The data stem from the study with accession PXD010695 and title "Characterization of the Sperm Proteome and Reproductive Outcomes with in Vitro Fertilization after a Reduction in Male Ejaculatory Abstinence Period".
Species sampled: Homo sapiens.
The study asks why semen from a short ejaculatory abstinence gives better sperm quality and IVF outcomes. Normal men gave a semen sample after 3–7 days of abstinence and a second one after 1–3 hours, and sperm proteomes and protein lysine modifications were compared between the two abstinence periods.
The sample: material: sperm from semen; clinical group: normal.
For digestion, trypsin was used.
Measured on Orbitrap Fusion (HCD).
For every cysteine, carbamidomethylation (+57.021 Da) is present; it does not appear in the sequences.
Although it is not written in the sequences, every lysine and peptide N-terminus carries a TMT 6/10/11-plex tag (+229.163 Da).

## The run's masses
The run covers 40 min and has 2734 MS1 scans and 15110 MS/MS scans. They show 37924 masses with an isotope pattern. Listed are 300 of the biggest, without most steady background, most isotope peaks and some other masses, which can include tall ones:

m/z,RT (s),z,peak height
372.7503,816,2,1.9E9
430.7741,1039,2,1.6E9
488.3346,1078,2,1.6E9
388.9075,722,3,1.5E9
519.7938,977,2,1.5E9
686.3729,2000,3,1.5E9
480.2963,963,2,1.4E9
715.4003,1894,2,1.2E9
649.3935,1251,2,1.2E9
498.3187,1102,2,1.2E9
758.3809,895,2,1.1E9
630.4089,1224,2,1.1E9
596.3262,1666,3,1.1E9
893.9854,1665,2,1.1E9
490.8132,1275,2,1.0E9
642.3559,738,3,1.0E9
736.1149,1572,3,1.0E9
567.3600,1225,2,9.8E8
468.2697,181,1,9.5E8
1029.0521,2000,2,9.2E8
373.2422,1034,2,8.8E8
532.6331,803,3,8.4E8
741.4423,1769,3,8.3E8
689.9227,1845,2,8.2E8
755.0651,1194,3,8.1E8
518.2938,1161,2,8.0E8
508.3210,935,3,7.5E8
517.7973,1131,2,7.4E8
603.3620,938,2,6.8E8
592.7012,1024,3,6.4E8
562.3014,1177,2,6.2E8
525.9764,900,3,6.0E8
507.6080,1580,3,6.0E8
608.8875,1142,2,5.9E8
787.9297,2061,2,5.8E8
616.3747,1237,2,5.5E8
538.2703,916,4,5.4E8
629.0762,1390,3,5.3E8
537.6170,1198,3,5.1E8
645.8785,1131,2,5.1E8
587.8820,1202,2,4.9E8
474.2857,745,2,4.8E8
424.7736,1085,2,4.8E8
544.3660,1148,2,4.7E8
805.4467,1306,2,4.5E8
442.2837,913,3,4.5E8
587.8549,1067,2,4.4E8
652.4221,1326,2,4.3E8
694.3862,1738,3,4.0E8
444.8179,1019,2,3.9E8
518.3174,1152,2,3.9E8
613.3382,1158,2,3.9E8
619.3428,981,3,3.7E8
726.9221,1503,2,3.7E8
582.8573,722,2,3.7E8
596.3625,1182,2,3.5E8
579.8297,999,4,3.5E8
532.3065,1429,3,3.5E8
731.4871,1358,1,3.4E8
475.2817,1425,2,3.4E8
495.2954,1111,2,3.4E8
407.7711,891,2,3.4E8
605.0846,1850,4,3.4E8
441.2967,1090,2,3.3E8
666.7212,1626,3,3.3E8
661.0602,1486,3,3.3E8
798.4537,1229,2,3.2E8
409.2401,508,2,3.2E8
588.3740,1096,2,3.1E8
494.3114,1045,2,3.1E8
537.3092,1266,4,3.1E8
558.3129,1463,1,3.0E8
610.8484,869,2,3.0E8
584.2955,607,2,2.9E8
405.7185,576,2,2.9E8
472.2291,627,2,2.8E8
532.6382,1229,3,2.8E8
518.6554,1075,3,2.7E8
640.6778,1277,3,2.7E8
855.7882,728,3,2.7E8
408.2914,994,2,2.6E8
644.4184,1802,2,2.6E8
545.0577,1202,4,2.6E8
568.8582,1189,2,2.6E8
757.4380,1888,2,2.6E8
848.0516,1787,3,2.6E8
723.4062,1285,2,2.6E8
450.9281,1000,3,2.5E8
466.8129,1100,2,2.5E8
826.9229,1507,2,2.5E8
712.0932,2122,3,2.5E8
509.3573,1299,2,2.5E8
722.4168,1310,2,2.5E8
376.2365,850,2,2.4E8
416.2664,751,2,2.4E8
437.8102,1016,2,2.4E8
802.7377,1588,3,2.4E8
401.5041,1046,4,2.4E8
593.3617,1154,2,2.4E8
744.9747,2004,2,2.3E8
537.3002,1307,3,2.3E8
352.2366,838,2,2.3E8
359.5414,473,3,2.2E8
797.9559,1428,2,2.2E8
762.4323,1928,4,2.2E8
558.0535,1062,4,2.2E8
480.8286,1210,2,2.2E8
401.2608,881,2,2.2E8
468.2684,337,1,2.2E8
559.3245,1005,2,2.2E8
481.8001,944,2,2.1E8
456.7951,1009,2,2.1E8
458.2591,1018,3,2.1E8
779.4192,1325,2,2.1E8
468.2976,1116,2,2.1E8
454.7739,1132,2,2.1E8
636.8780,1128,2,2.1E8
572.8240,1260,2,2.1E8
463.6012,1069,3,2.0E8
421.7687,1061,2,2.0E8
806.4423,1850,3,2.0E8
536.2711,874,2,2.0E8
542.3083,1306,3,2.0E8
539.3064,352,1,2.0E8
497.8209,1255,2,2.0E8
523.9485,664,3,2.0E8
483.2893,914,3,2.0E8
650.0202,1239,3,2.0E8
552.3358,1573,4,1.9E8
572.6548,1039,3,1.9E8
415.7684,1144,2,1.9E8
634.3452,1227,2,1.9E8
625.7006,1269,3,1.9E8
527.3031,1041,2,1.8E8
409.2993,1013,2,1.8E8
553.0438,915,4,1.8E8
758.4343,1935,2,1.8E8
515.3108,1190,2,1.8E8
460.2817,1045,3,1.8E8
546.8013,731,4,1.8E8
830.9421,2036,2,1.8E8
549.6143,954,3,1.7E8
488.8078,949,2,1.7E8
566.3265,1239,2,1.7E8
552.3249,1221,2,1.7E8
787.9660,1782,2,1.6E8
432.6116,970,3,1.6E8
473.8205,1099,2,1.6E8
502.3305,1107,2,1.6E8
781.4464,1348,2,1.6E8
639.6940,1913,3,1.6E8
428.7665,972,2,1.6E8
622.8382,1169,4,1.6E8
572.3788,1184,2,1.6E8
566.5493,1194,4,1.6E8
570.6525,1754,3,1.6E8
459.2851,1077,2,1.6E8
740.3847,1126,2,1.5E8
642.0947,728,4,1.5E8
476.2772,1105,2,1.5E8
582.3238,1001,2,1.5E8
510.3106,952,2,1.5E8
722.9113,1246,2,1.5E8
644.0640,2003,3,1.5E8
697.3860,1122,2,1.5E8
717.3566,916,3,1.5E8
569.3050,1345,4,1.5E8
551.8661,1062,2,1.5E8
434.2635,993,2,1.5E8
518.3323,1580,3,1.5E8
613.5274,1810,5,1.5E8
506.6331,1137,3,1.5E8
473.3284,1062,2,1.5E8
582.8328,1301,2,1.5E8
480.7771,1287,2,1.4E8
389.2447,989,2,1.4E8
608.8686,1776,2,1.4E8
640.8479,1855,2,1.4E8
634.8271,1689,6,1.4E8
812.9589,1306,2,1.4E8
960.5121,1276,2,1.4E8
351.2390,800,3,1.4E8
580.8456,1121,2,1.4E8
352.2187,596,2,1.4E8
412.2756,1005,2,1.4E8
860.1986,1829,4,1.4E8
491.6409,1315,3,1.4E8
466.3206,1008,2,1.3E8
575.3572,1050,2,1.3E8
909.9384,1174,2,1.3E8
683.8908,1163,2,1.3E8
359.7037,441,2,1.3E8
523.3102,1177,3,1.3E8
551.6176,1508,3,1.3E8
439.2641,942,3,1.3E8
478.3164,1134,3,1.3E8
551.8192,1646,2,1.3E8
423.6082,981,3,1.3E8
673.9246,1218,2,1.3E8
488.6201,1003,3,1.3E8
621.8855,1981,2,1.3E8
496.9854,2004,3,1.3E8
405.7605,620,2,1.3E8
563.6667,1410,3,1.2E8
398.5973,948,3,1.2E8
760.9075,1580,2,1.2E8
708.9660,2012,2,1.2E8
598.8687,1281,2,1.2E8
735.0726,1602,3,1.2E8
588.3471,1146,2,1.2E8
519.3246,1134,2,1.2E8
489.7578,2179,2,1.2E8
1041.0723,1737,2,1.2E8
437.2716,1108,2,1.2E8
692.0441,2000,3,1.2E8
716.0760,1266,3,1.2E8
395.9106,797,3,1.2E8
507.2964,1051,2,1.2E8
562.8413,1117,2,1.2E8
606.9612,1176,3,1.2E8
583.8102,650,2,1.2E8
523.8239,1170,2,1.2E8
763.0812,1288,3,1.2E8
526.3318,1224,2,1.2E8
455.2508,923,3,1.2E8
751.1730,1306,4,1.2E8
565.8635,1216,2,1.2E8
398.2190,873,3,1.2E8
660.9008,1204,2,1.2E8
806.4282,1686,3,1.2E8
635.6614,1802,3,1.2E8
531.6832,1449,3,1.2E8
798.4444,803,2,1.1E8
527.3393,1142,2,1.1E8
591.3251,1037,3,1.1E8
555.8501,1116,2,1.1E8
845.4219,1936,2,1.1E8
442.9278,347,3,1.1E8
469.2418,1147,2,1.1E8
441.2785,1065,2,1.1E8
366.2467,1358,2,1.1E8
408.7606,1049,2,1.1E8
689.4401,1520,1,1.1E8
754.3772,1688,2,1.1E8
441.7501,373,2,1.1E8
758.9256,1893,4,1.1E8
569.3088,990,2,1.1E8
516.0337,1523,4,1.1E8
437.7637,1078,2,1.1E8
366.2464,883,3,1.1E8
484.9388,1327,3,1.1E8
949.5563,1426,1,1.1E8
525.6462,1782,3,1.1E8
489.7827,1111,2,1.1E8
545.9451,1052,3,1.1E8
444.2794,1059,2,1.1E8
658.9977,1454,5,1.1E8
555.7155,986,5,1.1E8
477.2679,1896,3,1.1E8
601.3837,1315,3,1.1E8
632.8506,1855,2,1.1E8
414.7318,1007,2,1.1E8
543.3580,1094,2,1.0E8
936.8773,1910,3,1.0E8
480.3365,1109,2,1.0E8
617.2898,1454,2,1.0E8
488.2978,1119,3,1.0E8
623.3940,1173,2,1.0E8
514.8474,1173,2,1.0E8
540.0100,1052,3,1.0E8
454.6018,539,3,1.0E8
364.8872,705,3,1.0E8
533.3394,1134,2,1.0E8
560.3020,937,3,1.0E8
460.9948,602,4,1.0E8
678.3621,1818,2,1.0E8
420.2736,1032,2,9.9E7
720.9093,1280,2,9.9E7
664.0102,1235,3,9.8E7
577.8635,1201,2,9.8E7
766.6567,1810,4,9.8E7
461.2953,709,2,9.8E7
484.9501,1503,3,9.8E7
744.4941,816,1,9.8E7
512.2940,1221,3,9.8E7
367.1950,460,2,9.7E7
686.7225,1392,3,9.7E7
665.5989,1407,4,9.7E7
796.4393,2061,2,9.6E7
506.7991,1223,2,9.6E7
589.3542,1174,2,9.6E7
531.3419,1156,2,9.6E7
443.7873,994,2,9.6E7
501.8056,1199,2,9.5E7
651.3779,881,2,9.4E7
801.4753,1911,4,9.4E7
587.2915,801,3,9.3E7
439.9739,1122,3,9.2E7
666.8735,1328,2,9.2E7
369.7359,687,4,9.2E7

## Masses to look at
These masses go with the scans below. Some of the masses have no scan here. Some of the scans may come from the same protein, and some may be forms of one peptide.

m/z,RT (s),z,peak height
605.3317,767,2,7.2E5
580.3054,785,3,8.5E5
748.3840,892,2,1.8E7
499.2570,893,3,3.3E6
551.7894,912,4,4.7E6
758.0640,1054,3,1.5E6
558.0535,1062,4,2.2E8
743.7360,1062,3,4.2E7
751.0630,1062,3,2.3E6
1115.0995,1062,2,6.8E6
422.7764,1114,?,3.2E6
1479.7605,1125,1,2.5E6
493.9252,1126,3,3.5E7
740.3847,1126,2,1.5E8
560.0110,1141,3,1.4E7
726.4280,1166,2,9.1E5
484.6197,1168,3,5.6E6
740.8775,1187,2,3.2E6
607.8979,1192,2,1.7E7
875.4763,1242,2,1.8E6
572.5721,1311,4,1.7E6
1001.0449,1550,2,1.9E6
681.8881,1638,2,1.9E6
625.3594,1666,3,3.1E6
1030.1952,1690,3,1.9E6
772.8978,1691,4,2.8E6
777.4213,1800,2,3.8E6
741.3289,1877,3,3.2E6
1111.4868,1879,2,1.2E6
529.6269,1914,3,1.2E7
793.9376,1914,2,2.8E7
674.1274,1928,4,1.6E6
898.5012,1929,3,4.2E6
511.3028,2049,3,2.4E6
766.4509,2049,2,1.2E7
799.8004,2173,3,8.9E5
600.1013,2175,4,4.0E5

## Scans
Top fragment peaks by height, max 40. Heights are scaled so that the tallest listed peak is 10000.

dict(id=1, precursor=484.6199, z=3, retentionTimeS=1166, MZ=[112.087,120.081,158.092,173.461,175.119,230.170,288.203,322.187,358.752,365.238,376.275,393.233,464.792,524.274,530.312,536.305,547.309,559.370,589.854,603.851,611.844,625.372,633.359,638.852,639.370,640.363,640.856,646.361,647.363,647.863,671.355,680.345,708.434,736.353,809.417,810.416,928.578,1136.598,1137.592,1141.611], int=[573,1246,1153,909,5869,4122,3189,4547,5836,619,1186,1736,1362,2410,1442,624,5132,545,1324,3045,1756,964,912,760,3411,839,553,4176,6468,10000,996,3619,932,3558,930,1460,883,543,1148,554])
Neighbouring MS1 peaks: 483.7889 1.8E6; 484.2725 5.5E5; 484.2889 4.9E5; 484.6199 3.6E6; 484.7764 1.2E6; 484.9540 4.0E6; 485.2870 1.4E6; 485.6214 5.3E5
Hits: {"YMPDKLAR": "99%"}
Interpreted peaks: 175.12 is y1 | 358.75 is y4²⁺ | 928.58 is y6 | 464.79 is y6²⁺ | 530.31 is y7²⁺ | 393.23 is b1 | 524.27 is b2 | 736.35 is b4 | 547.31 is b5²⁺ | 603.85 is b6²⁺ | 639.37 is b7²⁺ | 158.09 is y1-NH3 | 365.24 is a1 | 112.09 is immonium R-NH3 | 230.17 is intact tag

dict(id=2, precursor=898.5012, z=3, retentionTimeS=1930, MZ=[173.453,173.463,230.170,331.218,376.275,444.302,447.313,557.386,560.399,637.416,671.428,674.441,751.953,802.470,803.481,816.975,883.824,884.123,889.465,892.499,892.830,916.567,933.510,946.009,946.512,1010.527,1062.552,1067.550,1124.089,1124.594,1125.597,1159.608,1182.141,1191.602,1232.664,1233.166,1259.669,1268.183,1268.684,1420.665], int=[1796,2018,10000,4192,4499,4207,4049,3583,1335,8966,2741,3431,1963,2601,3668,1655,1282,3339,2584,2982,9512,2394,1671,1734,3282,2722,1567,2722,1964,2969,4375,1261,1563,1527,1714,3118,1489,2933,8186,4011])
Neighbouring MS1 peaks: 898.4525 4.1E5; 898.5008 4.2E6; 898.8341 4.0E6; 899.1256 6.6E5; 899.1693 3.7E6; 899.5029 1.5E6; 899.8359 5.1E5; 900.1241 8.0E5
Hits: {"TILNMMEENDKLENIAK": "99%"}
Interpreted peaks: 376.28 is y1 | 447.31 is y2 | 560.40 is y3 | 674.44 is y4 | 803.48 is y5 | 916.57 is y6 | 637.42 is y7²⁺ | 751.95 is y9²⁺ | 946.51 is y12²⁺ | 1125.60 is y15²⁺ | 1182.14 is y16²⁺ | 331.22 is b1 | 444.30 is b2 | 557.39 is b3 | 671.43 is b4 | 802.47 is b5 | 933.51 is b6 | 1062.55 is b7 | 1191.60 is b8 | 1420.67 is b10 | 889.47 is b11²⁺ | 946.01 is b12²⁺ | 1010.53 is b13²⁺ | 1067.55 is b14²⁺ | 1124.09 is b15²⁺ | 1159.61 is b16²⁺ | 892.50 is parent-H2O³⁺ | 892.83 is parent-NH3³⁺ | 230.17 is intact tag | 1124.59 is b15²⁺+i

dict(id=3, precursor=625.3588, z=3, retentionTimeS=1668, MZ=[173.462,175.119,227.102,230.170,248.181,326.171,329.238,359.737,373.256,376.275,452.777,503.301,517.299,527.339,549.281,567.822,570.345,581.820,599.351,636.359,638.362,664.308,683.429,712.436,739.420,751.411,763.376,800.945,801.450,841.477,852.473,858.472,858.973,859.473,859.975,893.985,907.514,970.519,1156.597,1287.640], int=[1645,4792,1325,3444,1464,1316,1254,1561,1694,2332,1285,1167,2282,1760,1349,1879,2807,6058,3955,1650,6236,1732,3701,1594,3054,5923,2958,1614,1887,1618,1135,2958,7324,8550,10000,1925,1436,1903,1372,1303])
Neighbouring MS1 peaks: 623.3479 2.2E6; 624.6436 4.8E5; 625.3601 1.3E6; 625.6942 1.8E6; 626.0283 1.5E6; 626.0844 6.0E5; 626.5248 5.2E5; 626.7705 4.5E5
Hits: {"KMWEELPEVVR": "99%"}
Interpreted peaks: 175.12 is y1 | 373.26 is y3 | 599.35 is y5 | 712.44 is y6 | 841.48 is y7 | 970.52 is y8 | 1156.60 is y9 | 1287.64 is y10 | 359.74 is b2²⁺ | 452.78 is b3²⁺ | 517.30 is b4²⁺ | 581.82 is b5²⁺ | 638.36 is b6²⁺ | 751.41 is b8²⁺ | 800.95 is b9²⁺ | 326.17 is int PEV | 230.17 is intact tag | 801.45 is b9²⁺+i

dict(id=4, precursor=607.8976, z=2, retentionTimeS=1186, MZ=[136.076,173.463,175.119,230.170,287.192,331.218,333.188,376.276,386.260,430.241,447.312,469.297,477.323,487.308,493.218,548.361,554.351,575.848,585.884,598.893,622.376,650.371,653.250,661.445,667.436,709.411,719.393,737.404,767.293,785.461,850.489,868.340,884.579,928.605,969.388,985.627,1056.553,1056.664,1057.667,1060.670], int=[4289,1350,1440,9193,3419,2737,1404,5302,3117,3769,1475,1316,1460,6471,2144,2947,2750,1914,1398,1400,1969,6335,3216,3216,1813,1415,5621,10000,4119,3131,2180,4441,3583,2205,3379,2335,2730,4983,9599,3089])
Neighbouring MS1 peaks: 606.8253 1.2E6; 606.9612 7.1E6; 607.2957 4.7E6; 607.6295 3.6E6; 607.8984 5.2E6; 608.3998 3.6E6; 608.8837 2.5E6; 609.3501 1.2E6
Hits: {"GPAVLATK": "99%"}
Interpreted peaks: 376.28 is y1 | 477.32 is y2 | 548.36 is y3 | 661.45 is y4 | 928.61 is y7 | 287.19 is b1 | 554.35 is b4 | 667.44 is b5 | 598.89 is parent-H2O²⁺ | 230.17 is intact tag
Further peaks fit a co-eluting peptide: GVTYSLTTNCCTGR, 3+, precursor 606.96. Ions: 175.12 is y1 | 333.19 is y3 | 386.26 is b2 | 487.31 is b3 | 493.22 is y4 | 650.37 is b4 | 653.25 is y5 | 737.40 is b5 | 767.29 is y6 | 850.49 is b6 | 868.34 is y7 | 969.39 is y8

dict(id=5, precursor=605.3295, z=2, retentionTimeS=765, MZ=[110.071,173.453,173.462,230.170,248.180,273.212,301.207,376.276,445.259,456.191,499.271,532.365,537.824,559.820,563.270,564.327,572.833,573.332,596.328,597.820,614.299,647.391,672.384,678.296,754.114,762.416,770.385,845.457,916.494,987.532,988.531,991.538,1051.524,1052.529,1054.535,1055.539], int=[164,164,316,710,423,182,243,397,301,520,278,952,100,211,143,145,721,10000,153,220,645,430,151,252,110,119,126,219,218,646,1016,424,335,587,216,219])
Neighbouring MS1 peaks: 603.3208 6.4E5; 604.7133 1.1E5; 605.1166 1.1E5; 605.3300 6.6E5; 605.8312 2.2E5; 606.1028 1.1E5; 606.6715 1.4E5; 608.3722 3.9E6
Hits: {"AM[Oxidation]DDGVK": "90%"}
Interpreted peaks: 376.28 is y1 | 532.37 is y3 | 647.39 is y4 | 762.42 is y5 | 301.21 is b1 | 563.27 is b3 | 678.30 is b4 | 845.46 is y6-CH4SO | 499.27 is b3-CH4SO | 614.30 is b4-CH4SO | 770.39 is b6-CH4SO | 273.21 is a1 | 573.33 is parent-CH4SO²⁺ | 596.33 is parent-H2O²⁺ | 230.17 is intact tag

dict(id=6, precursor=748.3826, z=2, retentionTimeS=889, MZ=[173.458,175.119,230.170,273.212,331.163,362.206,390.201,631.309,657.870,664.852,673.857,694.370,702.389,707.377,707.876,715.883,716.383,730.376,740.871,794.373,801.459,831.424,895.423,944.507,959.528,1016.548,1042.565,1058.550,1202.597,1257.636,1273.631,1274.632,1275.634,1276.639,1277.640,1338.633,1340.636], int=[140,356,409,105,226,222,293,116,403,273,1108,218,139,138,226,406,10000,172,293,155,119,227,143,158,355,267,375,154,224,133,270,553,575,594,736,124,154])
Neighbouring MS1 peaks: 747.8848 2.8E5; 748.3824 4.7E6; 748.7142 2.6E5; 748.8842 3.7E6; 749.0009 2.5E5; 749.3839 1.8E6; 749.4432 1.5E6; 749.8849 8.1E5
Hits: {"CM[Oxidation]GTVTLNQAR": "90%"}
Interpreted peaks: 175.12 is y1 | 702.39 is y6 | 801.46 is y7 | 959.53 is y9 | 390.20 is b1 | 794.37 is b5 | 895.42 is b6 | 1042.57 is y10-CH4SO | 631.31 is b4-CH4SO | 730.38 is b5-CH4SO | 831.42 is b6-CH4SO | 944.51 is b7-CH4SO | 1058.55 is b8-CH4SO | 362.21 is a1 | 716.38 is parent-CH4SO²⁺ | 230.17 is intact tag

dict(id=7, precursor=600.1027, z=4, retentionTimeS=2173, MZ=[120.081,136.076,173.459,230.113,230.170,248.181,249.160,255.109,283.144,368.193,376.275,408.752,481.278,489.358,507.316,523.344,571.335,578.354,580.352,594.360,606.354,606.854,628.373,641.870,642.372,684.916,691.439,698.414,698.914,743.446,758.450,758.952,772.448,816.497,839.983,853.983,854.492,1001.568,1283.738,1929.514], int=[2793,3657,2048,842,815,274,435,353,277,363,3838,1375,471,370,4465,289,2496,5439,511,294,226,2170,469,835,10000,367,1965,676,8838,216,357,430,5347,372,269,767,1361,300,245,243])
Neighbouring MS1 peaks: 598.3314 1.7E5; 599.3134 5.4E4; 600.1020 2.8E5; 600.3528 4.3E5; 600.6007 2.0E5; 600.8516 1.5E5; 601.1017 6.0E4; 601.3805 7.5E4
Hits: {"KNDPLDAAIFYLAMK": "99%"}
Interpreted peaks: 376.28 is y1 | 507.32 is y2 | 578.35 is y3 | 691.44 is y4 | 1001.57 is y6 | 816.50 is b3 | 408.75 is b3²⁺ | 571.34 is b6²⁺ | 606.85 is b7²⁺ | 1283.74 is b8 | 642.37 is b8²⁺ | 698.91 is b9²⁺ | 772.45 is b10²⁺ | 853.98 is b11²⁺ | 120.08 is immonium F | 136.08 is immonium Y | 230.17 is intact tag

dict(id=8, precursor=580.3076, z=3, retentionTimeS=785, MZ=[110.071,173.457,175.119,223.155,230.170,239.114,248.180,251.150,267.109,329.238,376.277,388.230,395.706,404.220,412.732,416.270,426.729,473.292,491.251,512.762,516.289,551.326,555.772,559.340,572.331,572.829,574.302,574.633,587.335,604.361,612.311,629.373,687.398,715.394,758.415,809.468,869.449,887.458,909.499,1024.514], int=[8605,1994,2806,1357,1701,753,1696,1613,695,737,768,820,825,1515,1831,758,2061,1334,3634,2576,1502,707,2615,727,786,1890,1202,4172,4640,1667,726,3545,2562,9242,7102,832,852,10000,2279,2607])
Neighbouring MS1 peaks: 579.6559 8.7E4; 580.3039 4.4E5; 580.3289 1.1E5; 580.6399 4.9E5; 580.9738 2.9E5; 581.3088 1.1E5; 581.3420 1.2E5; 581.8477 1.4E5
Hits: {"VSGNQHEELQNVR": "99%"}
Interpreted peaks: 175.12 is y1 | 388.23 is y3 | 516.29 is y4 | 629.37 is y5 | 758.42 is y6 | 887.46 is y7 | 1024.51 is y8 | 512.76 is y8²⁺ | 329.24 is b1 | 416.27 is b2 | 473.29 is b3 | 587.34 is b4 | 715.39 is b5 | 426.73 is b6²⁺ | 491.25 is b7²⁺ | 555.77 is b8²⁺ | 612.31 is b9²⁺ | 869.45 is y7-H2O | 559.34 is a4 | 687.40 is a5 | 574.30 is parent-H2O³⁺ | 574.63 is parent-NH3³⁺ | 239.11 is int HE-CO | 267.11 is int HE | 110.07 is immonium H | 230.17 is intact tag

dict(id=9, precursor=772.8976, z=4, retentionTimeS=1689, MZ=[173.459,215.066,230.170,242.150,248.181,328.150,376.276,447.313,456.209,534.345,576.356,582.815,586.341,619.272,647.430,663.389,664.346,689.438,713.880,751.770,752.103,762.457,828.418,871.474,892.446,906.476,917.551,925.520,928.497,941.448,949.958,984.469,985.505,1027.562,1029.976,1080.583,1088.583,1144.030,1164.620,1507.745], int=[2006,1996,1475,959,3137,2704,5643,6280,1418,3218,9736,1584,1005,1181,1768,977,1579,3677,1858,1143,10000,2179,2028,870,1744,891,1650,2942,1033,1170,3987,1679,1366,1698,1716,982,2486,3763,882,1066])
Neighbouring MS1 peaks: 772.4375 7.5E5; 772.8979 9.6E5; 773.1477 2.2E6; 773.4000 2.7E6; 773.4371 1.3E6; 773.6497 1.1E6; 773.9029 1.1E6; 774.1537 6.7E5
Hits: {"EGLGVNEVHYVDNQDCIDLIEAK": "99%"}
Interpreted peaks: 376.28 is y1 | 447.31 is y2 | 576.36 is y3 | 689.44 is y4 | 917.55 is y6 | 586.34 is b4 | 928.50 is b7 | 1027.56 is b8 | 1164.62 is b9 | 582.82 is b9²⁺ | 664.35 is b10²⁺ | 713.88 is b11²⁺ | 828.42 is b13²⁺ | 892.45 is b14²⁺ | 949.96 is b15²⁺ | 1029.98 is b16²⁺ | 1144.03 is b18²⁺ | 941.45 is b15-NH3²⁺ | 230.17 is intact tag

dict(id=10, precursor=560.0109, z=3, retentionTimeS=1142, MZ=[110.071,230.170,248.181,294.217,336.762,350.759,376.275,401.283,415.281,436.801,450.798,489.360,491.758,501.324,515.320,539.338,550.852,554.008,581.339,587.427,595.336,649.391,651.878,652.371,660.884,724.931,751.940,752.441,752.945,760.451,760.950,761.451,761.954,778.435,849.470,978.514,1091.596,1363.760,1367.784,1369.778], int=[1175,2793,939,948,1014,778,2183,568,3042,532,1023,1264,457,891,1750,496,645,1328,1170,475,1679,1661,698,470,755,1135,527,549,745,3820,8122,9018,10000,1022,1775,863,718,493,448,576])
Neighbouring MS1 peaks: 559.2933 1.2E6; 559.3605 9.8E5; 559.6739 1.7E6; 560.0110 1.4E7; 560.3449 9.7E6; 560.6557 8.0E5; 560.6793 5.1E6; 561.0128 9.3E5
Hits: {"KIEAECLK": "99%"}
Interpreted peaks: 376.28 is y1 | 489.36 is y2 | 649.39 is y3 | 778.44 is y4 | 849.47 is y5 | 978.51 is y6 | 1091.60 is y7 | 587.43 is b1 | 294.22 is b1²⁺ | 350.76 is b2²⁺ | 415.28 is b3²⁺ | 450.80 is b4²⁺ | 515.32 is b5²⁺ | 595.34 is b6²⁺ | 651.88 is b7²⁺ | 554.01 is parent-H2O³⁺ | 230.17 is intact tag

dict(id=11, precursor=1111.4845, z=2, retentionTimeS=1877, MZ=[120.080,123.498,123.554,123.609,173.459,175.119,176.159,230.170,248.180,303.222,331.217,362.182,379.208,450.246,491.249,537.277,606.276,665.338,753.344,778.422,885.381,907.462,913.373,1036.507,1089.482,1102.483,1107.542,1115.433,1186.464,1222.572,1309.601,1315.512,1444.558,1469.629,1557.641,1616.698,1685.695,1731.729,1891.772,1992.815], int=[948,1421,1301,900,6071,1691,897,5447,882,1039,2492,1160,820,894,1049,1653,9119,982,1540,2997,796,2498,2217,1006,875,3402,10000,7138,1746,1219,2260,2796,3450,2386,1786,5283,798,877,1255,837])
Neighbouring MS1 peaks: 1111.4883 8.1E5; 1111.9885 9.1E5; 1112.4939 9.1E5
Hits: {"TCDFCSDAEELQSAFGR": "99%"}
Interpreted peaks: 175.12 is y1 | 379.21 is y3 | 450.25 is y4 | 537.28 is y5 | 665.34 is y6 | 778.42 is y7 | 907.46 is y8 | 1036.51 is y9 | 1107.54 is y10 | 1222.57 is y11 | 1309.60 is y12 | 1469.63 is y13 | 1616.70 is y14 | 1731.73 is y15 | 1891.77 is y16 | 331.22 is b1 | 491.25 is b2 | 606.28 is b3 | 753.34 is b4 | 913.37 is b5 | 1115.43 is b7 | 1186.46 is b8 | 1315.51 is b9 | 1444.56 is b10 | 1557.64 is b11 | 1685.70 is b12 | 362.18 is y3-NH3 | 303.22 is a1 | 885.38 is a5 | 1102.48 is parent-H2O²⁺ | 120.08 is immonium F | 230.17 is intact tag

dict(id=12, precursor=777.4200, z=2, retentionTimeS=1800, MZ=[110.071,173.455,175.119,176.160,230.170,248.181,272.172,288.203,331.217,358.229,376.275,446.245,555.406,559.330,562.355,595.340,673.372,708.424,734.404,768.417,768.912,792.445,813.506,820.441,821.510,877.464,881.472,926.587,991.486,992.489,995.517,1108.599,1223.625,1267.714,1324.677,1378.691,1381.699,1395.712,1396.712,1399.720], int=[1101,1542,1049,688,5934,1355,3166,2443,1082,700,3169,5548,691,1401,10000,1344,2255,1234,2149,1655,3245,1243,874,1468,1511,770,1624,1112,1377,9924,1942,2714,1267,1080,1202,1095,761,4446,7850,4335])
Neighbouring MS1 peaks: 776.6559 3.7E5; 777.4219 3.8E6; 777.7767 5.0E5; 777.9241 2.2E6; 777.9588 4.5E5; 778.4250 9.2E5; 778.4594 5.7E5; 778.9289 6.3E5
Hits: {"TDLNFGDWK": "99%"}
Interpreted peaks: 376.28 is y1 | 562.36 is y2 | 734.40 is y4 | 881.47 is y5 | 995.52 is y6 | 1108.60 is y7 | 1223.63 is y8 | 331.22 is b1 | 446.25 is b2 | 559.33 is b3 | 673.37 is b4 | 820.44 is b5 | 877.46 is b6 | 992.49 is b7 | 792.45 is a5 | 768.42 is parent-H2O²⁺ | 768.91 is parent-NH3²⁺ | 230.17 is intact tag

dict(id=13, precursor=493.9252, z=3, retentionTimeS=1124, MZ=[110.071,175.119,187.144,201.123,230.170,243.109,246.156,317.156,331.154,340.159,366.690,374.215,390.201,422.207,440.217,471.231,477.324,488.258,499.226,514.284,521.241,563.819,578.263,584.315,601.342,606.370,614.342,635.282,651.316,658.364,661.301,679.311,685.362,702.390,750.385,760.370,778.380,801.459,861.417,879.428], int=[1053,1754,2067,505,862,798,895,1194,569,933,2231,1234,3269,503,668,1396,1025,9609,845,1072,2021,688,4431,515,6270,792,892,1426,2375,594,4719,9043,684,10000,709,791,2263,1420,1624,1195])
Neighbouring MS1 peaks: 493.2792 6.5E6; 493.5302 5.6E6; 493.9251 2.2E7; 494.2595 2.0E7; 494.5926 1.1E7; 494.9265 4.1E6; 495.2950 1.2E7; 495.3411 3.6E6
Against scan 6, the neutral mass is about 16.00 Da lighter. The peaks in common include that scan's b1, y1, y6 and y7. Moved by the same mass: scan 6's b5 to 778.38, b6 to 879.43.
Hits: {"CMGTVTLNQAR": "99%"}
Interpreted peaks: 175.12 is y1 | 246.16 is y2 | 374.22 is y3 | 488.26 is y4 | 601.34 is y5 | 702.39 is y6 | 801.46 is y7 | 390.20 is b1 | 521.24 is b2 | 578.26 is b3 | 679.31 is b4 | 778.38 is b5 | 879.43 is b6 | 471.23 is y4-NH3 | 584.32 is y5-NH3 | 685.36 is y6-NH3 | 661.30 is b4-H2O | 760.37 is b5-H2O | 861.42 is b6-H2O | 651.32 is a4 | 750.39 is a5 | 201.12 is int TV | 243.11 is int NQ | 230.17 is intact tag

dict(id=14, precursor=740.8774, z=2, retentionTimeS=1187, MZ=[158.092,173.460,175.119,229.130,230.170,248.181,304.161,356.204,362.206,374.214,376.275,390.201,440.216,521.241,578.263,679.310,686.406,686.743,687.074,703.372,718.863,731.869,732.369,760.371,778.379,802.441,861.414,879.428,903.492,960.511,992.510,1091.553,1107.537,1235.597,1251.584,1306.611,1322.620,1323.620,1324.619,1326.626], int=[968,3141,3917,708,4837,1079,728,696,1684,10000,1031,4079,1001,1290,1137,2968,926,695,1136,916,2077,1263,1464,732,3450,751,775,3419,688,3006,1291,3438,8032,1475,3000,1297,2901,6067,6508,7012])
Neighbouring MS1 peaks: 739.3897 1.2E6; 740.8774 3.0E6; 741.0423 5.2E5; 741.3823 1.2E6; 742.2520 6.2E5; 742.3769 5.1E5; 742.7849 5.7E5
Compared with scan 13, the neutral mass is about 0.99 Da heavier. Shared peaks include scan 13's b1, b2, b3, b4, b5, b6, y1 and y3. Shifted by that mass: scan 13's y6 to 703.37, y7 to 802.44.
Hits: {"CMGTVTLN[Deamidated]QAR": "99%"}
Interpreted peaks: 175.12 is y1 | 374.21 is y3 | 703.37 is y6 | 802.44 is y7 | 903.49 is y8 | 960.51 is y9 | 1091.55 is y10 | 390.20 is b1 | 521.24 is b2 | 578.26 is b3 | 679.31 is b4 | 778.38 is b5 | 879.43 is b6 | 992.51 is b7 | 1107.54 is b8 | 1235.60 is b9 | 158.09 is y1-NH3 | 229.13 is y2-NH3 | 356.20 is y3-H2O | 760.37 is b5-H2O | 861.41 is b6-H2O | 362.21 is a1 | 731.87 is parent-H2O²⁺ | 732.37 is parent-NH3²⁺ | 230.17 is intact tag

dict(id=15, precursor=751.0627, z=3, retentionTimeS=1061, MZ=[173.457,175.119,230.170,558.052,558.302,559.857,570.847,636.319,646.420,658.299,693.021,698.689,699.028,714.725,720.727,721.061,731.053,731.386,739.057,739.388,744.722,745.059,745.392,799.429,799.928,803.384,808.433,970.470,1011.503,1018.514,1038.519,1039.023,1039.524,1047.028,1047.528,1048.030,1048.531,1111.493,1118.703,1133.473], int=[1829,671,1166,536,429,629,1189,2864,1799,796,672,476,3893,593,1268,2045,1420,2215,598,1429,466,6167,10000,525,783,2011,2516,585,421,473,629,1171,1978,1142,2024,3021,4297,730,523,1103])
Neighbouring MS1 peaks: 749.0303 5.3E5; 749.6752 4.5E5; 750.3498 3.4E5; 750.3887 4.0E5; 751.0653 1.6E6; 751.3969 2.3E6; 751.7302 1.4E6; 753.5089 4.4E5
Hits: {"GSFDISCDKDNKR with a sodium ion in place of a proton (+21.982 Da); the site is not settled": "40%"}
Interpreted peaks: 175.12 is y1 | 646.42 is y3 | 1118.70 is y5 | 559.86 is y5²⁺ | 808.43 is y9²⁺ | 636.32 is b4 | 1133.47 is b8 | 803.38 is b10²⁺ | 799.43 is y9-H2O²⁺ | 731.39 is b5-H2O | 745.06 is parent-H2O³⁺ | 745.39 is parent-NH3³⁺ | 230.17 is intact tag | 799.93 is y9-H2O²⁺+i

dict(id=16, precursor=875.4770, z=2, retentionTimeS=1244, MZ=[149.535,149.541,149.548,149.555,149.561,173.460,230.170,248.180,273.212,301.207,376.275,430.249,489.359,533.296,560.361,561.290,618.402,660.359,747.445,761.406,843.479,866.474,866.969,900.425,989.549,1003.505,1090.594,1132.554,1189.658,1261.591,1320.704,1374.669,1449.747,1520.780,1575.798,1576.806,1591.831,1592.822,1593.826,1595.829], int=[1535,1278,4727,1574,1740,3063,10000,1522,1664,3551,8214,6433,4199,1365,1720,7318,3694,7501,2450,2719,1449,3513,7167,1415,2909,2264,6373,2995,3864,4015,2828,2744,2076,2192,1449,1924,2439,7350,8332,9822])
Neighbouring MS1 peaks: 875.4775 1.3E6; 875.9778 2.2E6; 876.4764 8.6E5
Hits: {"AEMVTNQEELK": "99%"}
Interpreted peaks: 376.28 is y1 | 489.36 is y2 | 618.40 is y3 | 747.45 is y4 | 989.55 is y6 | 1090.59 is y7 | 1189.66 is y8 | 1320.70 is y9 | 1449.75 is y10 | 301.21 is b1 | 430.25 is b2 | 561.29 is b3 | 660.36 is b4 | 761.41 is b5 | 1003.51 is b7 | 1132.55 is b8 | 1261.59 is b9 | 1374.67 is b10 | 273.21 is a1 | 533.30 is a3 | 866.47 is parent-H2O²⁺ | 866.97 is parent-NH3²⁺ | 230.17 is intact tag

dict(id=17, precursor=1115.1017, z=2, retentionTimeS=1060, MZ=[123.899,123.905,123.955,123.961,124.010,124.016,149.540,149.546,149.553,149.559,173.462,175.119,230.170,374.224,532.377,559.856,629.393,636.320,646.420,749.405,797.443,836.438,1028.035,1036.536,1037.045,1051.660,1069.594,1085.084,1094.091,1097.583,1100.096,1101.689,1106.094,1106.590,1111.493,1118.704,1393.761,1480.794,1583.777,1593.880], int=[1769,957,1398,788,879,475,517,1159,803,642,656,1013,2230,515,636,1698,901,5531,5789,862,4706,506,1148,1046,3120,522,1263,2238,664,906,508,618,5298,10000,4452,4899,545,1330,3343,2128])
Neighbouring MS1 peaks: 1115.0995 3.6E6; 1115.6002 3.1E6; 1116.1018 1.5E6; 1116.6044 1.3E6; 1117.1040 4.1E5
Hits: {"GSFDISCDKDNKR": "99%"}
Interpreted peaks: 175.12 is y1 | 532.38 is y2 | 646.42 is y3 | 1118.70 is y5 | 1393.76 is y7 | 1480.79 is y8 | 1593.88 is y9 | 797.44 is y9²⁺ | 374.22 is b2 | 636.32 is b4 | 749.41 is b5 | 836.44 is b6 | 1111.49 is b8 | 1583.78 is b10 | 1028.04 is b12²⁺ | 629.39 is y3-NH3 | 1106.09 is parent-H2O²⁺ | 1106.59 is parent-NH3²⁺ | 230.17 is intact tag

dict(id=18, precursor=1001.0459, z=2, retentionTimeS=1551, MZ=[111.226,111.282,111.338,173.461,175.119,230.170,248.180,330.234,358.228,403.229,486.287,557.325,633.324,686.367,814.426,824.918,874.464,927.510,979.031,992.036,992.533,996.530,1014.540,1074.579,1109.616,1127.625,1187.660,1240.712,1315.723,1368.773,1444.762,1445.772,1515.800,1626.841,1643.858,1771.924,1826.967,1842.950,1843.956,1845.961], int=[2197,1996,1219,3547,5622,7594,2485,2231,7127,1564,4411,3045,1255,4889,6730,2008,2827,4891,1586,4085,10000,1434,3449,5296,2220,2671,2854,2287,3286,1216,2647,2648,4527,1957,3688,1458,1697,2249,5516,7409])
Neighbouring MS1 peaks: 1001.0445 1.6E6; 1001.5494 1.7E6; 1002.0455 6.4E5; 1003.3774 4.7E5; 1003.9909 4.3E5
Hits: {"QQAEQISILQTEVER": "99%"}
Interpreted peaks: 175.12 is y1 | 403.23 is y3 | 633.32 is y5 | 874.46 is y7 | 1074.58 is y9 | 1187.66 is y10 | 1315.72 is y11 | 1444.76 is y12 | 1515.80 is y13 | 1643.86 is y14 | 358.23 is b1 | 486.29 is b2 | 557.33 is b3 | 686.37 is b4 | 814.43 is b5 | 927.51 is b6 | 1014.54 is b7 | 1127.63 is b8 | 1240.71 is b9 | 1368.77 is b10 | 1826.97 is b14 | 1626.84 is y14-NH3 | 996.53 is b7-H2O | 1109.62 is b8-H2O | 330.23 is a1 | 992.04 is parent-H2O²⁺ | 992.53 is parent-NH3²⁺ | 230.17 is intact tag | 1445.77 is y12+i

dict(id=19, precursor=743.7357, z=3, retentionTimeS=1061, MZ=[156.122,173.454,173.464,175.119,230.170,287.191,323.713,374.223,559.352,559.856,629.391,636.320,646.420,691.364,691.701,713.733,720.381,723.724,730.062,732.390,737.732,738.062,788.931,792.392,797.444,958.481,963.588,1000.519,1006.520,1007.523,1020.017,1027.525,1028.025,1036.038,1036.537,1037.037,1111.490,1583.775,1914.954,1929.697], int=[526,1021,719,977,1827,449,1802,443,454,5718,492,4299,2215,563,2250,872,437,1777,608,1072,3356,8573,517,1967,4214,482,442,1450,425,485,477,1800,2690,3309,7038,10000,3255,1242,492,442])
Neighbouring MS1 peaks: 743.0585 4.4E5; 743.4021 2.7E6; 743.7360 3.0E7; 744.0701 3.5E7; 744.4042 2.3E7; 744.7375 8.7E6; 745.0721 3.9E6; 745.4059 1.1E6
The same neutral mass as scan 17, in a different charge state and at about the same time. Recurring here: that scan's b2, b4, b8, b10, y1, y3 and y9²⁺.
Hits: {"GSFDISCDKDNKR": "99%"}
Interpreted peaks: 175.12 is y1 | 646.42 is y3 | 323.71 is y3²⁺ | 559.86 is y5²⁺ | 797.44 is y9²⁺ | 287.19 is b1 | 374.22 is b2 | 636.32 is b4 | 1111.49 is b8 | 1583.78 is b10 | 792.39 is b10²⁺ | 629.39 is y3-NH3 | 732.39 is y8-NH3²⁺ | 788.93 is y9-NH3²⁺ | 737.73 is parent-H2O³⁺ | 738.06 is parent-NH3³⁺ | 230.17 is intact tag

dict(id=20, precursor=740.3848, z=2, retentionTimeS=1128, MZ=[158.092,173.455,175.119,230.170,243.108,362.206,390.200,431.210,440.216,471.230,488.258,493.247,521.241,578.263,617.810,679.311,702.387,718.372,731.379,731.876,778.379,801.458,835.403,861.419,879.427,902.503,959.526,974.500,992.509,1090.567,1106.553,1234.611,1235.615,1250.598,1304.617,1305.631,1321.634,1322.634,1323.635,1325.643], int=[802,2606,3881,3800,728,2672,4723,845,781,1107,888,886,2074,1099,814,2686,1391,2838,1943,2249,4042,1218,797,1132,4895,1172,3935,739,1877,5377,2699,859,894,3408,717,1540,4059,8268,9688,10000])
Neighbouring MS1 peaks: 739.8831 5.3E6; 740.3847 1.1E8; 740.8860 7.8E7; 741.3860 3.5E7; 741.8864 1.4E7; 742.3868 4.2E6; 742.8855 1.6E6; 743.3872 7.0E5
Same neutral mass as scan 13, at another charge and at about the same time. Recurring here: that scan's b3, b4, b5, b6, y1, y4, y6 and y7.
Hits: {"CMGTVTLNQAR": "99%"}
Interpreted peaks: 175.12 is y1 | 488.26 is y4 | 702.39 is y6 | 801.46 is y7 | 902.50 is y8 | 959.53 is y9 | 1090.57 is y10 | 390.20 is b1 | 521.24 is b2 | 578.26 is b3 | 679.31 is b4 | 778.38 is b5 | 879.43 is b6 | 992.51 is b7 | 1106.55 is b8 | 1234.61 is b9 | 158.09 is y1-NH3 | 471.23 is y4-NH3 | 861.42 is b6-H2O | 974.50 is b7-H2O | 362.21 is a1 | 493.25 is a2 | 731.38 is parent-H2O²⁺ | 731.88 is parent-NH3²⁺ | 243.11 is int NQ | 230.17 is intact tag | 1235.62 is b9+i

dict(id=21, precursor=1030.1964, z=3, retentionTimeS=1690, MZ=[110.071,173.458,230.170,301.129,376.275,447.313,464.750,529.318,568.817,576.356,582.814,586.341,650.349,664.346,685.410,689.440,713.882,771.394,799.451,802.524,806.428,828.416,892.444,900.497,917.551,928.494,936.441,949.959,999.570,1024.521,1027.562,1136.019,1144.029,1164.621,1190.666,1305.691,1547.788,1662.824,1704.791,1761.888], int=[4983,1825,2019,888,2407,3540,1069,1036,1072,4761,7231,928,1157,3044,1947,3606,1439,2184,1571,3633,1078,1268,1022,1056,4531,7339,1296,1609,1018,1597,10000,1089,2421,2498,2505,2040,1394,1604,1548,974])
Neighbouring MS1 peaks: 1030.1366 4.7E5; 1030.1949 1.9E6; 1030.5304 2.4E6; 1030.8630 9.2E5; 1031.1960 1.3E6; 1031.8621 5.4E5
The same neutral mass as scan 9, at another charge and at about the same time. The peaks in common include that scan's b14²⁺, b15²⁺, b18²⁺, y1, y2, y3, y4 and y6.
Hits: {"EGLGVNEVHYVDNQDCIDLIEAK": "99%"}
Interpreted peaks: 376.28 is y1 | 447.31 is y2 | 576.36 is y3 | 689.44 is y4 | 802.52 is y5 | 917.55 is y6 | 1190.67 is y8 | 1305.69 is y9 | 1547.79 is y11 | 1662.82 is y12 | 1761.89 is y13 | 529.32 is b3 | 586.34 is b4 | 685.41 is b5 | 799.45 is b6 | 928.49 is b7 | 1027.56 is b8 | 1164.62 is b9 | 582.81 is b9²⁺ | 664.35 is b10²⁺ | 713.88 is b11²⁺ | 771.39 is b12²⁺ | 828.42 is b13²⁺ | 892.44 is b14²⁺ | 949.96 is b15²⁺ | 1144.03 is b18²⁺ | 900.50 is a7 | 999.57 is a8 | 1024.52 is parent-NH3³⁺ | 301.13 is int HY | 110.07 is immonium H | 230.17 is intact tag

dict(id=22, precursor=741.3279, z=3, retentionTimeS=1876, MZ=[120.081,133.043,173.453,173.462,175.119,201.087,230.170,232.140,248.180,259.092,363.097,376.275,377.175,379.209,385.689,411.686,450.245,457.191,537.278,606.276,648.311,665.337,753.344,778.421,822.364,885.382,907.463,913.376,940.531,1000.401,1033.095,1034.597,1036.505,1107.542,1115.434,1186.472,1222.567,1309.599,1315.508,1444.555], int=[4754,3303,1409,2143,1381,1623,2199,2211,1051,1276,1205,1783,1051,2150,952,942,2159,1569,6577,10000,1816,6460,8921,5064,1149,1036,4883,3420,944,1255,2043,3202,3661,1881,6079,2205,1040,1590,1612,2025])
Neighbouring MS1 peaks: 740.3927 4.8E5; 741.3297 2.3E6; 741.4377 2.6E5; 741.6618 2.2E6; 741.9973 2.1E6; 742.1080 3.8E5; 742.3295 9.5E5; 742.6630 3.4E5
The same neutral mass as scan 11, in a different charge state and at about the same time. Shared peaks include scan 11's y5, y6, y7, y8, y9, y10, y11 and y12.
Hits: {"TCDFCSDAEELQSAFGR": "99%"}
Interpreted peaks: 175.12 is y1 | 232.14 is y2 | 379.21 is y3 | 450.25 is y4 | 537.28 is y5 | 665.34 is y6 | 778.42 is y7 | 907.46 is y8 | 1036.51 is y9 | 1107.54 is y10 | 1222.57 is y11 | 1309.60 is y12 | 606.28 is b3 | 753.34 is b4 | 913.38 is b5 | 1000.40 is b6 | 1115.43 is b7 | 1186.47 is b8 | 1315.51 is b9 | 1444.56 is b10 | 648.31 is y6-NH3 | 885.38 is a5 | 201.09 is int AE | 259.09 is int EE | 363.10 is int CSD | 120.08 is immonium F | 133.04 is immonium C(cam) | 230.17 is intact tag

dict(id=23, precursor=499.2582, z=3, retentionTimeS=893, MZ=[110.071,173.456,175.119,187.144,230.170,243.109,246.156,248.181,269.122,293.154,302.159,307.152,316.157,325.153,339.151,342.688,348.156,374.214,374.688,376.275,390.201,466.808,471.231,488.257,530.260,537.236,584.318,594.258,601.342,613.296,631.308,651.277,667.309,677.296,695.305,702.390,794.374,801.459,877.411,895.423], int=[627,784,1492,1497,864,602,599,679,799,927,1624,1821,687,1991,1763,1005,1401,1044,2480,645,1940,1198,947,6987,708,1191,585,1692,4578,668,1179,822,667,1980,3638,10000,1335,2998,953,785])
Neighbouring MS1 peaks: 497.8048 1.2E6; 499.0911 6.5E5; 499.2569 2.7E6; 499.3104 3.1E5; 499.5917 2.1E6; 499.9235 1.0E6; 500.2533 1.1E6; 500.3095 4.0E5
The same neutral mass as scan 6, in a different charge state and at about the same time. The peaks in common include scan 6's b1, b5, b6, y1, y6 and y7.
Hits: {"CM[Oxidation]GTVTLNQAR": "99%"}
Interpreted peaks: 175.12 is y1 | 246.16 is y2 | 374.21 is y3 | 488.26 is y4 | 601.34 is y5 | 702.39 is y6 | 801.46 is y7 | 390.20 is b1 | 537.24 is b2 | 594.26 is b3 | 695.31 is b4 | 794.37 is b5 | 895.42 is b6 | 471.23 is y4-NH3 | 584.32 is y5-NH3 | 530.26 is b3-CH4SO | 631.31 is b4-CH4SO | 677.30 is b4-H2O | 877.41 is b6-H2O | 667.31 is a4 | 243.11 is int NQ | 230.17 is intact tag

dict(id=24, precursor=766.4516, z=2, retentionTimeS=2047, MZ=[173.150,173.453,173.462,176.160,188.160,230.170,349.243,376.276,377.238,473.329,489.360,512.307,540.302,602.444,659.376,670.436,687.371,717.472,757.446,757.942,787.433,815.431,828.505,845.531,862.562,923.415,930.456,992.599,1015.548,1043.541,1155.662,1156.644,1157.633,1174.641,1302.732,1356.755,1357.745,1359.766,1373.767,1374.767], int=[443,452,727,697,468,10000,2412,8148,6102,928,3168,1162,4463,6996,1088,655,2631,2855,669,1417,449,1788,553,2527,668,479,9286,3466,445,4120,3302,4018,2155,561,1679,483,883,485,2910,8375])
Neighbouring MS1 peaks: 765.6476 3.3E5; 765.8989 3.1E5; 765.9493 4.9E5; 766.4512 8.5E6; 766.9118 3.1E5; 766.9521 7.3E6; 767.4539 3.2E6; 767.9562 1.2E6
Hits: {"FYFQDLIK": "99%"}
Interpreted peaks: 376.28 is y1 | 489.36 is y2 | 602.44 is y3 | 717.47 is y4 | 845.53 is y5 | 992.60 is y6 | 1155.66 is y7 | 377.24 is b1 | 540.30 is b2 | 687.37 is b3 | 815.43 is b4 | 930.46 is b5 | 1043.54 is b6 | 828.51 is y5-NH3 | 349.24 is a1 | 512.31 is a2 | 659.38 is a3 | 787.43 is a4 | 1015.55 is a6 | 757.45 is parent-H2O²⁺ | 757.94 is parent-NH3²⁺ | 230.17 is intact tag

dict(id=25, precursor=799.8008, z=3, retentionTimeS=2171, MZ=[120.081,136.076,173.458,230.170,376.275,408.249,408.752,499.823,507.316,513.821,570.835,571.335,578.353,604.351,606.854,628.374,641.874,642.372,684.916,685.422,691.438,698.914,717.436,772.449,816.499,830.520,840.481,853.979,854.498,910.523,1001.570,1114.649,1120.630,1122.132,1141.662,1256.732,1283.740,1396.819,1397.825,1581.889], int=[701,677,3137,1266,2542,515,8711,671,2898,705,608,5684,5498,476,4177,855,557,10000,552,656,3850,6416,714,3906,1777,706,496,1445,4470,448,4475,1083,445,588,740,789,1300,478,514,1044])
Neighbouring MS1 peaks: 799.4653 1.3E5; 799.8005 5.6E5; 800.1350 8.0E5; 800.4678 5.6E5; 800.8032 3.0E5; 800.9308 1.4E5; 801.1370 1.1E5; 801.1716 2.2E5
The same neutral mass as scan 7, at another charge and at about the same time. The peaks in common include scan 7's b9²⁺, b10²⁺, b11²⁺, y1, y2, y3, y4 and y6.
Hits: {"KNDPLDAAIFYLAMK": "99%"}
Interpreted peaks: 376.28 is y1 | 507.32 is y2 | 578.35 is y3 | 691.44 is y4 | 854.50 is y5 | 1001.57 is y6 | 1114.65 is y7 | 1256.73 is y9 | 1581.89 is y12 | 816.50 is b3 | 408.75 is b3²⁺ | 513.82 is b5²⁺ | 1141.66 is b6 | 571.34 is b6²⁺ | 606.85 is b7²⁺ | 1283.74 is b8 | 642.37 is b8²⁺ | 1396.82 is b9 | 698.91 is b9²⁺ | 772.45 is b10²⁺ | 853.98 is b11²⁺ | 910.52 is b12²⁺ | 120.08 is immonium F | 136.08 is immonium Y | 230.17 is intact tag | 1397.83 is b9+i

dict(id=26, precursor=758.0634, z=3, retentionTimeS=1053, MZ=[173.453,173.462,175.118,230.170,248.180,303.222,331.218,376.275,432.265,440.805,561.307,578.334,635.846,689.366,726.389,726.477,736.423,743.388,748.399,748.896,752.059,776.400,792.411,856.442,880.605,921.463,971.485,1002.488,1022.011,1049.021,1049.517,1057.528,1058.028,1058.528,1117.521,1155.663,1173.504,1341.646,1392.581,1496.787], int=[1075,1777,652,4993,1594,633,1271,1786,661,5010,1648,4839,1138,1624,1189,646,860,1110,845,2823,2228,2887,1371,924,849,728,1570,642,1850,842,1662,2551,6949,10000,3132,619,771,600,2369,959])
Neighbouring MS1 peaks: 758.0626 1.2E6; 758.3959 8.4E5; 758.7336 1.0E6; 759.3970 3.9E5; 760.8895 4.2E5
Hits: {"TTQ[Deamidated]QSPEDCDFKK": "98%"}
Interpreted peaks: 376.28 is y1 | 880.61 is y3 | 440.81 is y3²⁺ | 1155.66 is y5 | 578.33 is y5²⁺ | 635.85 is y6²⁺ | 1496.79 is y8 | 748.90 is y8²⁺ | 792.41 is y9²⁺ | 856.44 is y10²⁺ | 971.49 is y12²⁺ | 331.22 is b1 | 432.27 is b2 | 561.31 is b3 | 689.37 is b4 | 776.40 is b5 | 1002.49 is b7 | 1117.52 is b8 | 1392.58 is b10 | 303.22 is a1 | 748.40 is a5 | 752.06 is parent-H2O³⁺ | 230.17 is intact tag

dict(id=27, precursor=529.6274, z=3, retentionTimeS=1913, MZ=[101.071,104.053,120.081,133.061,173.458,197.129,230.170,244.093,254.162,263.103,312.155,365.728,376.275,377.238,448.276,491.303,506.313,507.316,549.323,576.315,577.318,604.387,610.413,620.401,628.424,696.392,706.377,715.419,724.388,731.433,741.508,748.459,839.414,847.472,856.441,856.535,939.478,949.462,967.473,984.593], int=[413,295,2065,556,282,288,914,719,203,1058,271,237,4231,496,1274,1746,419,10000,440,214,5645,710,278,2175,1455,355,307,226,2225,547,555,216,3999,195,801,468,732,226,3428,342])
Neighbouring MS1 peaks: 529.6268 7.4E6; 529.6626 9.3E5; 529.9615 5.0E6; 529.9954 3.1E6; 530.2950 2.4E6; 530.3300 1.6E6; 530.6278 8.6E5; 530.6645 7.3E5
Hits: {"FAEFDQIMK": "99%"}
Interpreted peaks: 376.28 is y1 | 507.32 is y2 | 254.16 is y2²⁺ | 620.40 is y3 | 748.46 is y4 | 377.24 is b1 | 448.28 is b2 | 577.32 is b3 | 724.39 is b4 | 839.41 is b5 | 967.47 is b6 | 731.43 is y4-NH3 | 706.38 is b4-H2O | 949.46 is b6-H2O | 549.32 is a3 | 696.39 is a4 | 939.48 is a6 | 244.09 is int DQ | 263.10 is int FD | 101.07 is immonium Q | 104.05 is immonium M | 120.08 is immonium F | 230.17 is intact tag
Further peaks fit a co-eluting peptide: LVSVIDQIDK, 3+, precursor 530.00. Ions: 491.30 is y2 | 604.39 is y3 | 628.42 is b4 | 741.51 is b5 | 847.47 is y5 | 856.54 is b6 | 984.59 is b7

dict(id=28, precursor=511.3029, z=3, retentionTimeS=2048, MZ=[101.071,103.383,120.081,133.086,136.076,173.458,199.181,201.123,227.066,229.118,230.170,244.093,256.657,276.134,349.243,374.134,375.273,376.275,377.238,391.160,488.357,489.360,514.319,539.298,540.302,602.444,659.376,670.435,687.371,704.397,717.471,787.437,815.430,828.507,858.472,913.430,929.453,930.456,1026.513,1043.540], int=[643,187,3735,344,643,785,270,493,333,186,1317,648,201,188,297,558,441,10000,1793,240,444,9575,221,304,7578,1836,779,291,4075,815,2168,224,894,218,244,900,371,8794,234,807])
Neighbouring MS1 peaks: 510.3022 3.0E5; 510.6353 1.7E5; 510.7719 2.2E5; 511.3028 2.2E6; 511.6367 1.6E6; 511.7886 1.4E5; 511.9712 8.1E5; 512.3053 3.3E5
Same neutral mass as scan 24, in a different charge state and at about the same time. Recurring here: that scan's b3, b4, b5, b6, y1, y2, y3 and y4.
Hits: {"FYFQDLIK": "99%"}
Interpreted peaks: 376.28 is y1 | 489.36 is y2 | 602.44 is y3 | 717.47 is y4 | 377.24 is b1 | 540.30 is b2 | 687.37 is b3 | 815.43 is b4 | 930.46 is b5 | 1043.54 is b6 | 828.51 is y5-NH3 | 913.43 is b5-NH3 | 1026.51 is b6-NH3 | 349.24 is a1 | 659.38 is a3 | 787.44 is a4 | 201.12 is int DL-CO | 229.12 is int DL | 244.09 is int QD | 276.13 is int FQ | 391.16 is int FQD | 101.07 is immonium Q | 120.08 is immonium F | 136.08 is immonium Y | 230.17 is intact tag

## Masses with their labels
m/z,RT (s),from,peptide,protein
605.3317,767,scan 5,AM[Oxidation]DDGVK,SNX9
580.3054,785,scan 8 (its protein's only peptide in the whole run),VSGNQHEELQNVR,ATL1 (rests on one peptide)
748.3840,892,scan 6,CM[Oxidation]GTVTLNQAR,CAMP
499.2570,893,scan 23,CM[Oxidation]GTVTLNQAR,CAMP
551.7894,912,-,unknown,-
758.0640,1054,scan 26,TTQ[Deamidated]QSPEDCDFKK,CAMP
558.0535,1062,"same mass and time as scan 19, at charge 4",GSFDISCDKDNKR,CAMP
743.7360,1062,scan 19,GSFDISCDKDNKR,CAMP
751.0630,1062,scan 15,GSFDISCDKDNKR with a sodium ion in place of a proton (+21.982 Da); the site is not settled (only a guess),"CAMP, if the peptide is right"
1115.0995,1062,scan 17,GSFDISCDKDNKR,CAMP
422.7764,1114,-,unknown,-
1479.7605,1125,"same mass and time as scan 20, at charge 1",CMGTVTLNQAR,CAMP
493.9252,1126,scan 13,CMGTVTLNQAR,CAMP
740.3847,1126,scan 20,CMGTVTLNQAR,CAMP
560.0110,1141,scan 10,KIEAECLK,CFAP43
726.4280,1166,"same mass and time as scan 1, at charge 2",YMPDKLAR,MYO6
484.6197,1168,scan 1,YMPDKLAR,MYO6
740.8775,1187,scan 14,CMGTVTLN[Deamidated]QAR,CAMP
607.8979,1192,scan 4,GPAVLATK,MYO6
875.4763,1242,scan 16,AEMVTNQEELK,CFAP43
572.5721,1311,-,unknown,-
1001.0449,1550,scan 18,QQAEQISILQTEVER,CFAP43
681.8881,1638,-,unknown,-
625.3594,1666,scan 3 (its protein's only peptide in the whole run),KMWEELPEVVR,BDH1 (rests on one peptide)
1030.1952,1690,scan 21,EGLGVNEVHYVDNQDCIDLIEAK,MYO6
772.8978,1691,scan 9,EGLGVNEVHYVDNQDCIDLIEAK,MYO6
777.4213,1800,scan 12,TDLNFGDWK,DMXL1
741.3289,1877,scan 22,TCDFCSDAEELQSAFGR,DMXL1
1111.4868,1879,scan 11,TCDFCSDAEELQSAFGR,DMXL1
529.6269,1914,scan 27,FAEFDQIMK,MYO6
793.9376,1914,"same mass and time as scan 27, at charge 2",FAEFDQIMK,MYO6
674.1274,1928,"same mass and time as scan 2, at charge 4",TILNMMEENDKLENIAK,CFAP43
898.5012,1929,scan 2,TILNMMEENDKLENIAK,CFAP43
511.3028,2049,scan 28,FYFQDLIK,CAMKK2
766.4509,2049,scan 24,FYFQDLIK,CAMKK2
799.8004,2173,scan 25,KNDPLDAAIFYLAMK,DMXL1
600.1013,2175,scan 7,KNDPLDAAIFYLAMK,DMXL1

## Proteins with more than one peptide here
- Scans 1, 4, 9, 21 and 27: 4 peptides of Unconventional myosin-VI (MYO6, Q9UM54). These scans cover residues 499-521, 721-728, 763-771 and 1069-1076 of its 1294 residues.
- Scans 2, 10, 16 and 18: 4 peptides of Cilia- and flagella-associated protein 43 (CFAP43, Q8NDM7). These scans cover residues 820-836, 929-936, 1214-1224 and 1639-1653 of its 1665 residues.
- Scans 6, 13, 14, 17, 19, 20, 23 and 26: 3 peptides of Cathelicidin antimicrobial peptide (CAMP, P49913). These scans cover residues 89-101 and 108-131 of its 170 residues. Scan 15 may belong here too.
- Scans 7, 11, 12, 22 and 25: 3 peptides of DmX-like protein 1 (DMXL1, Q9Y485). These scans cover residues 152-160, 1633-1647 and 2073-2089 of its 3027 residues.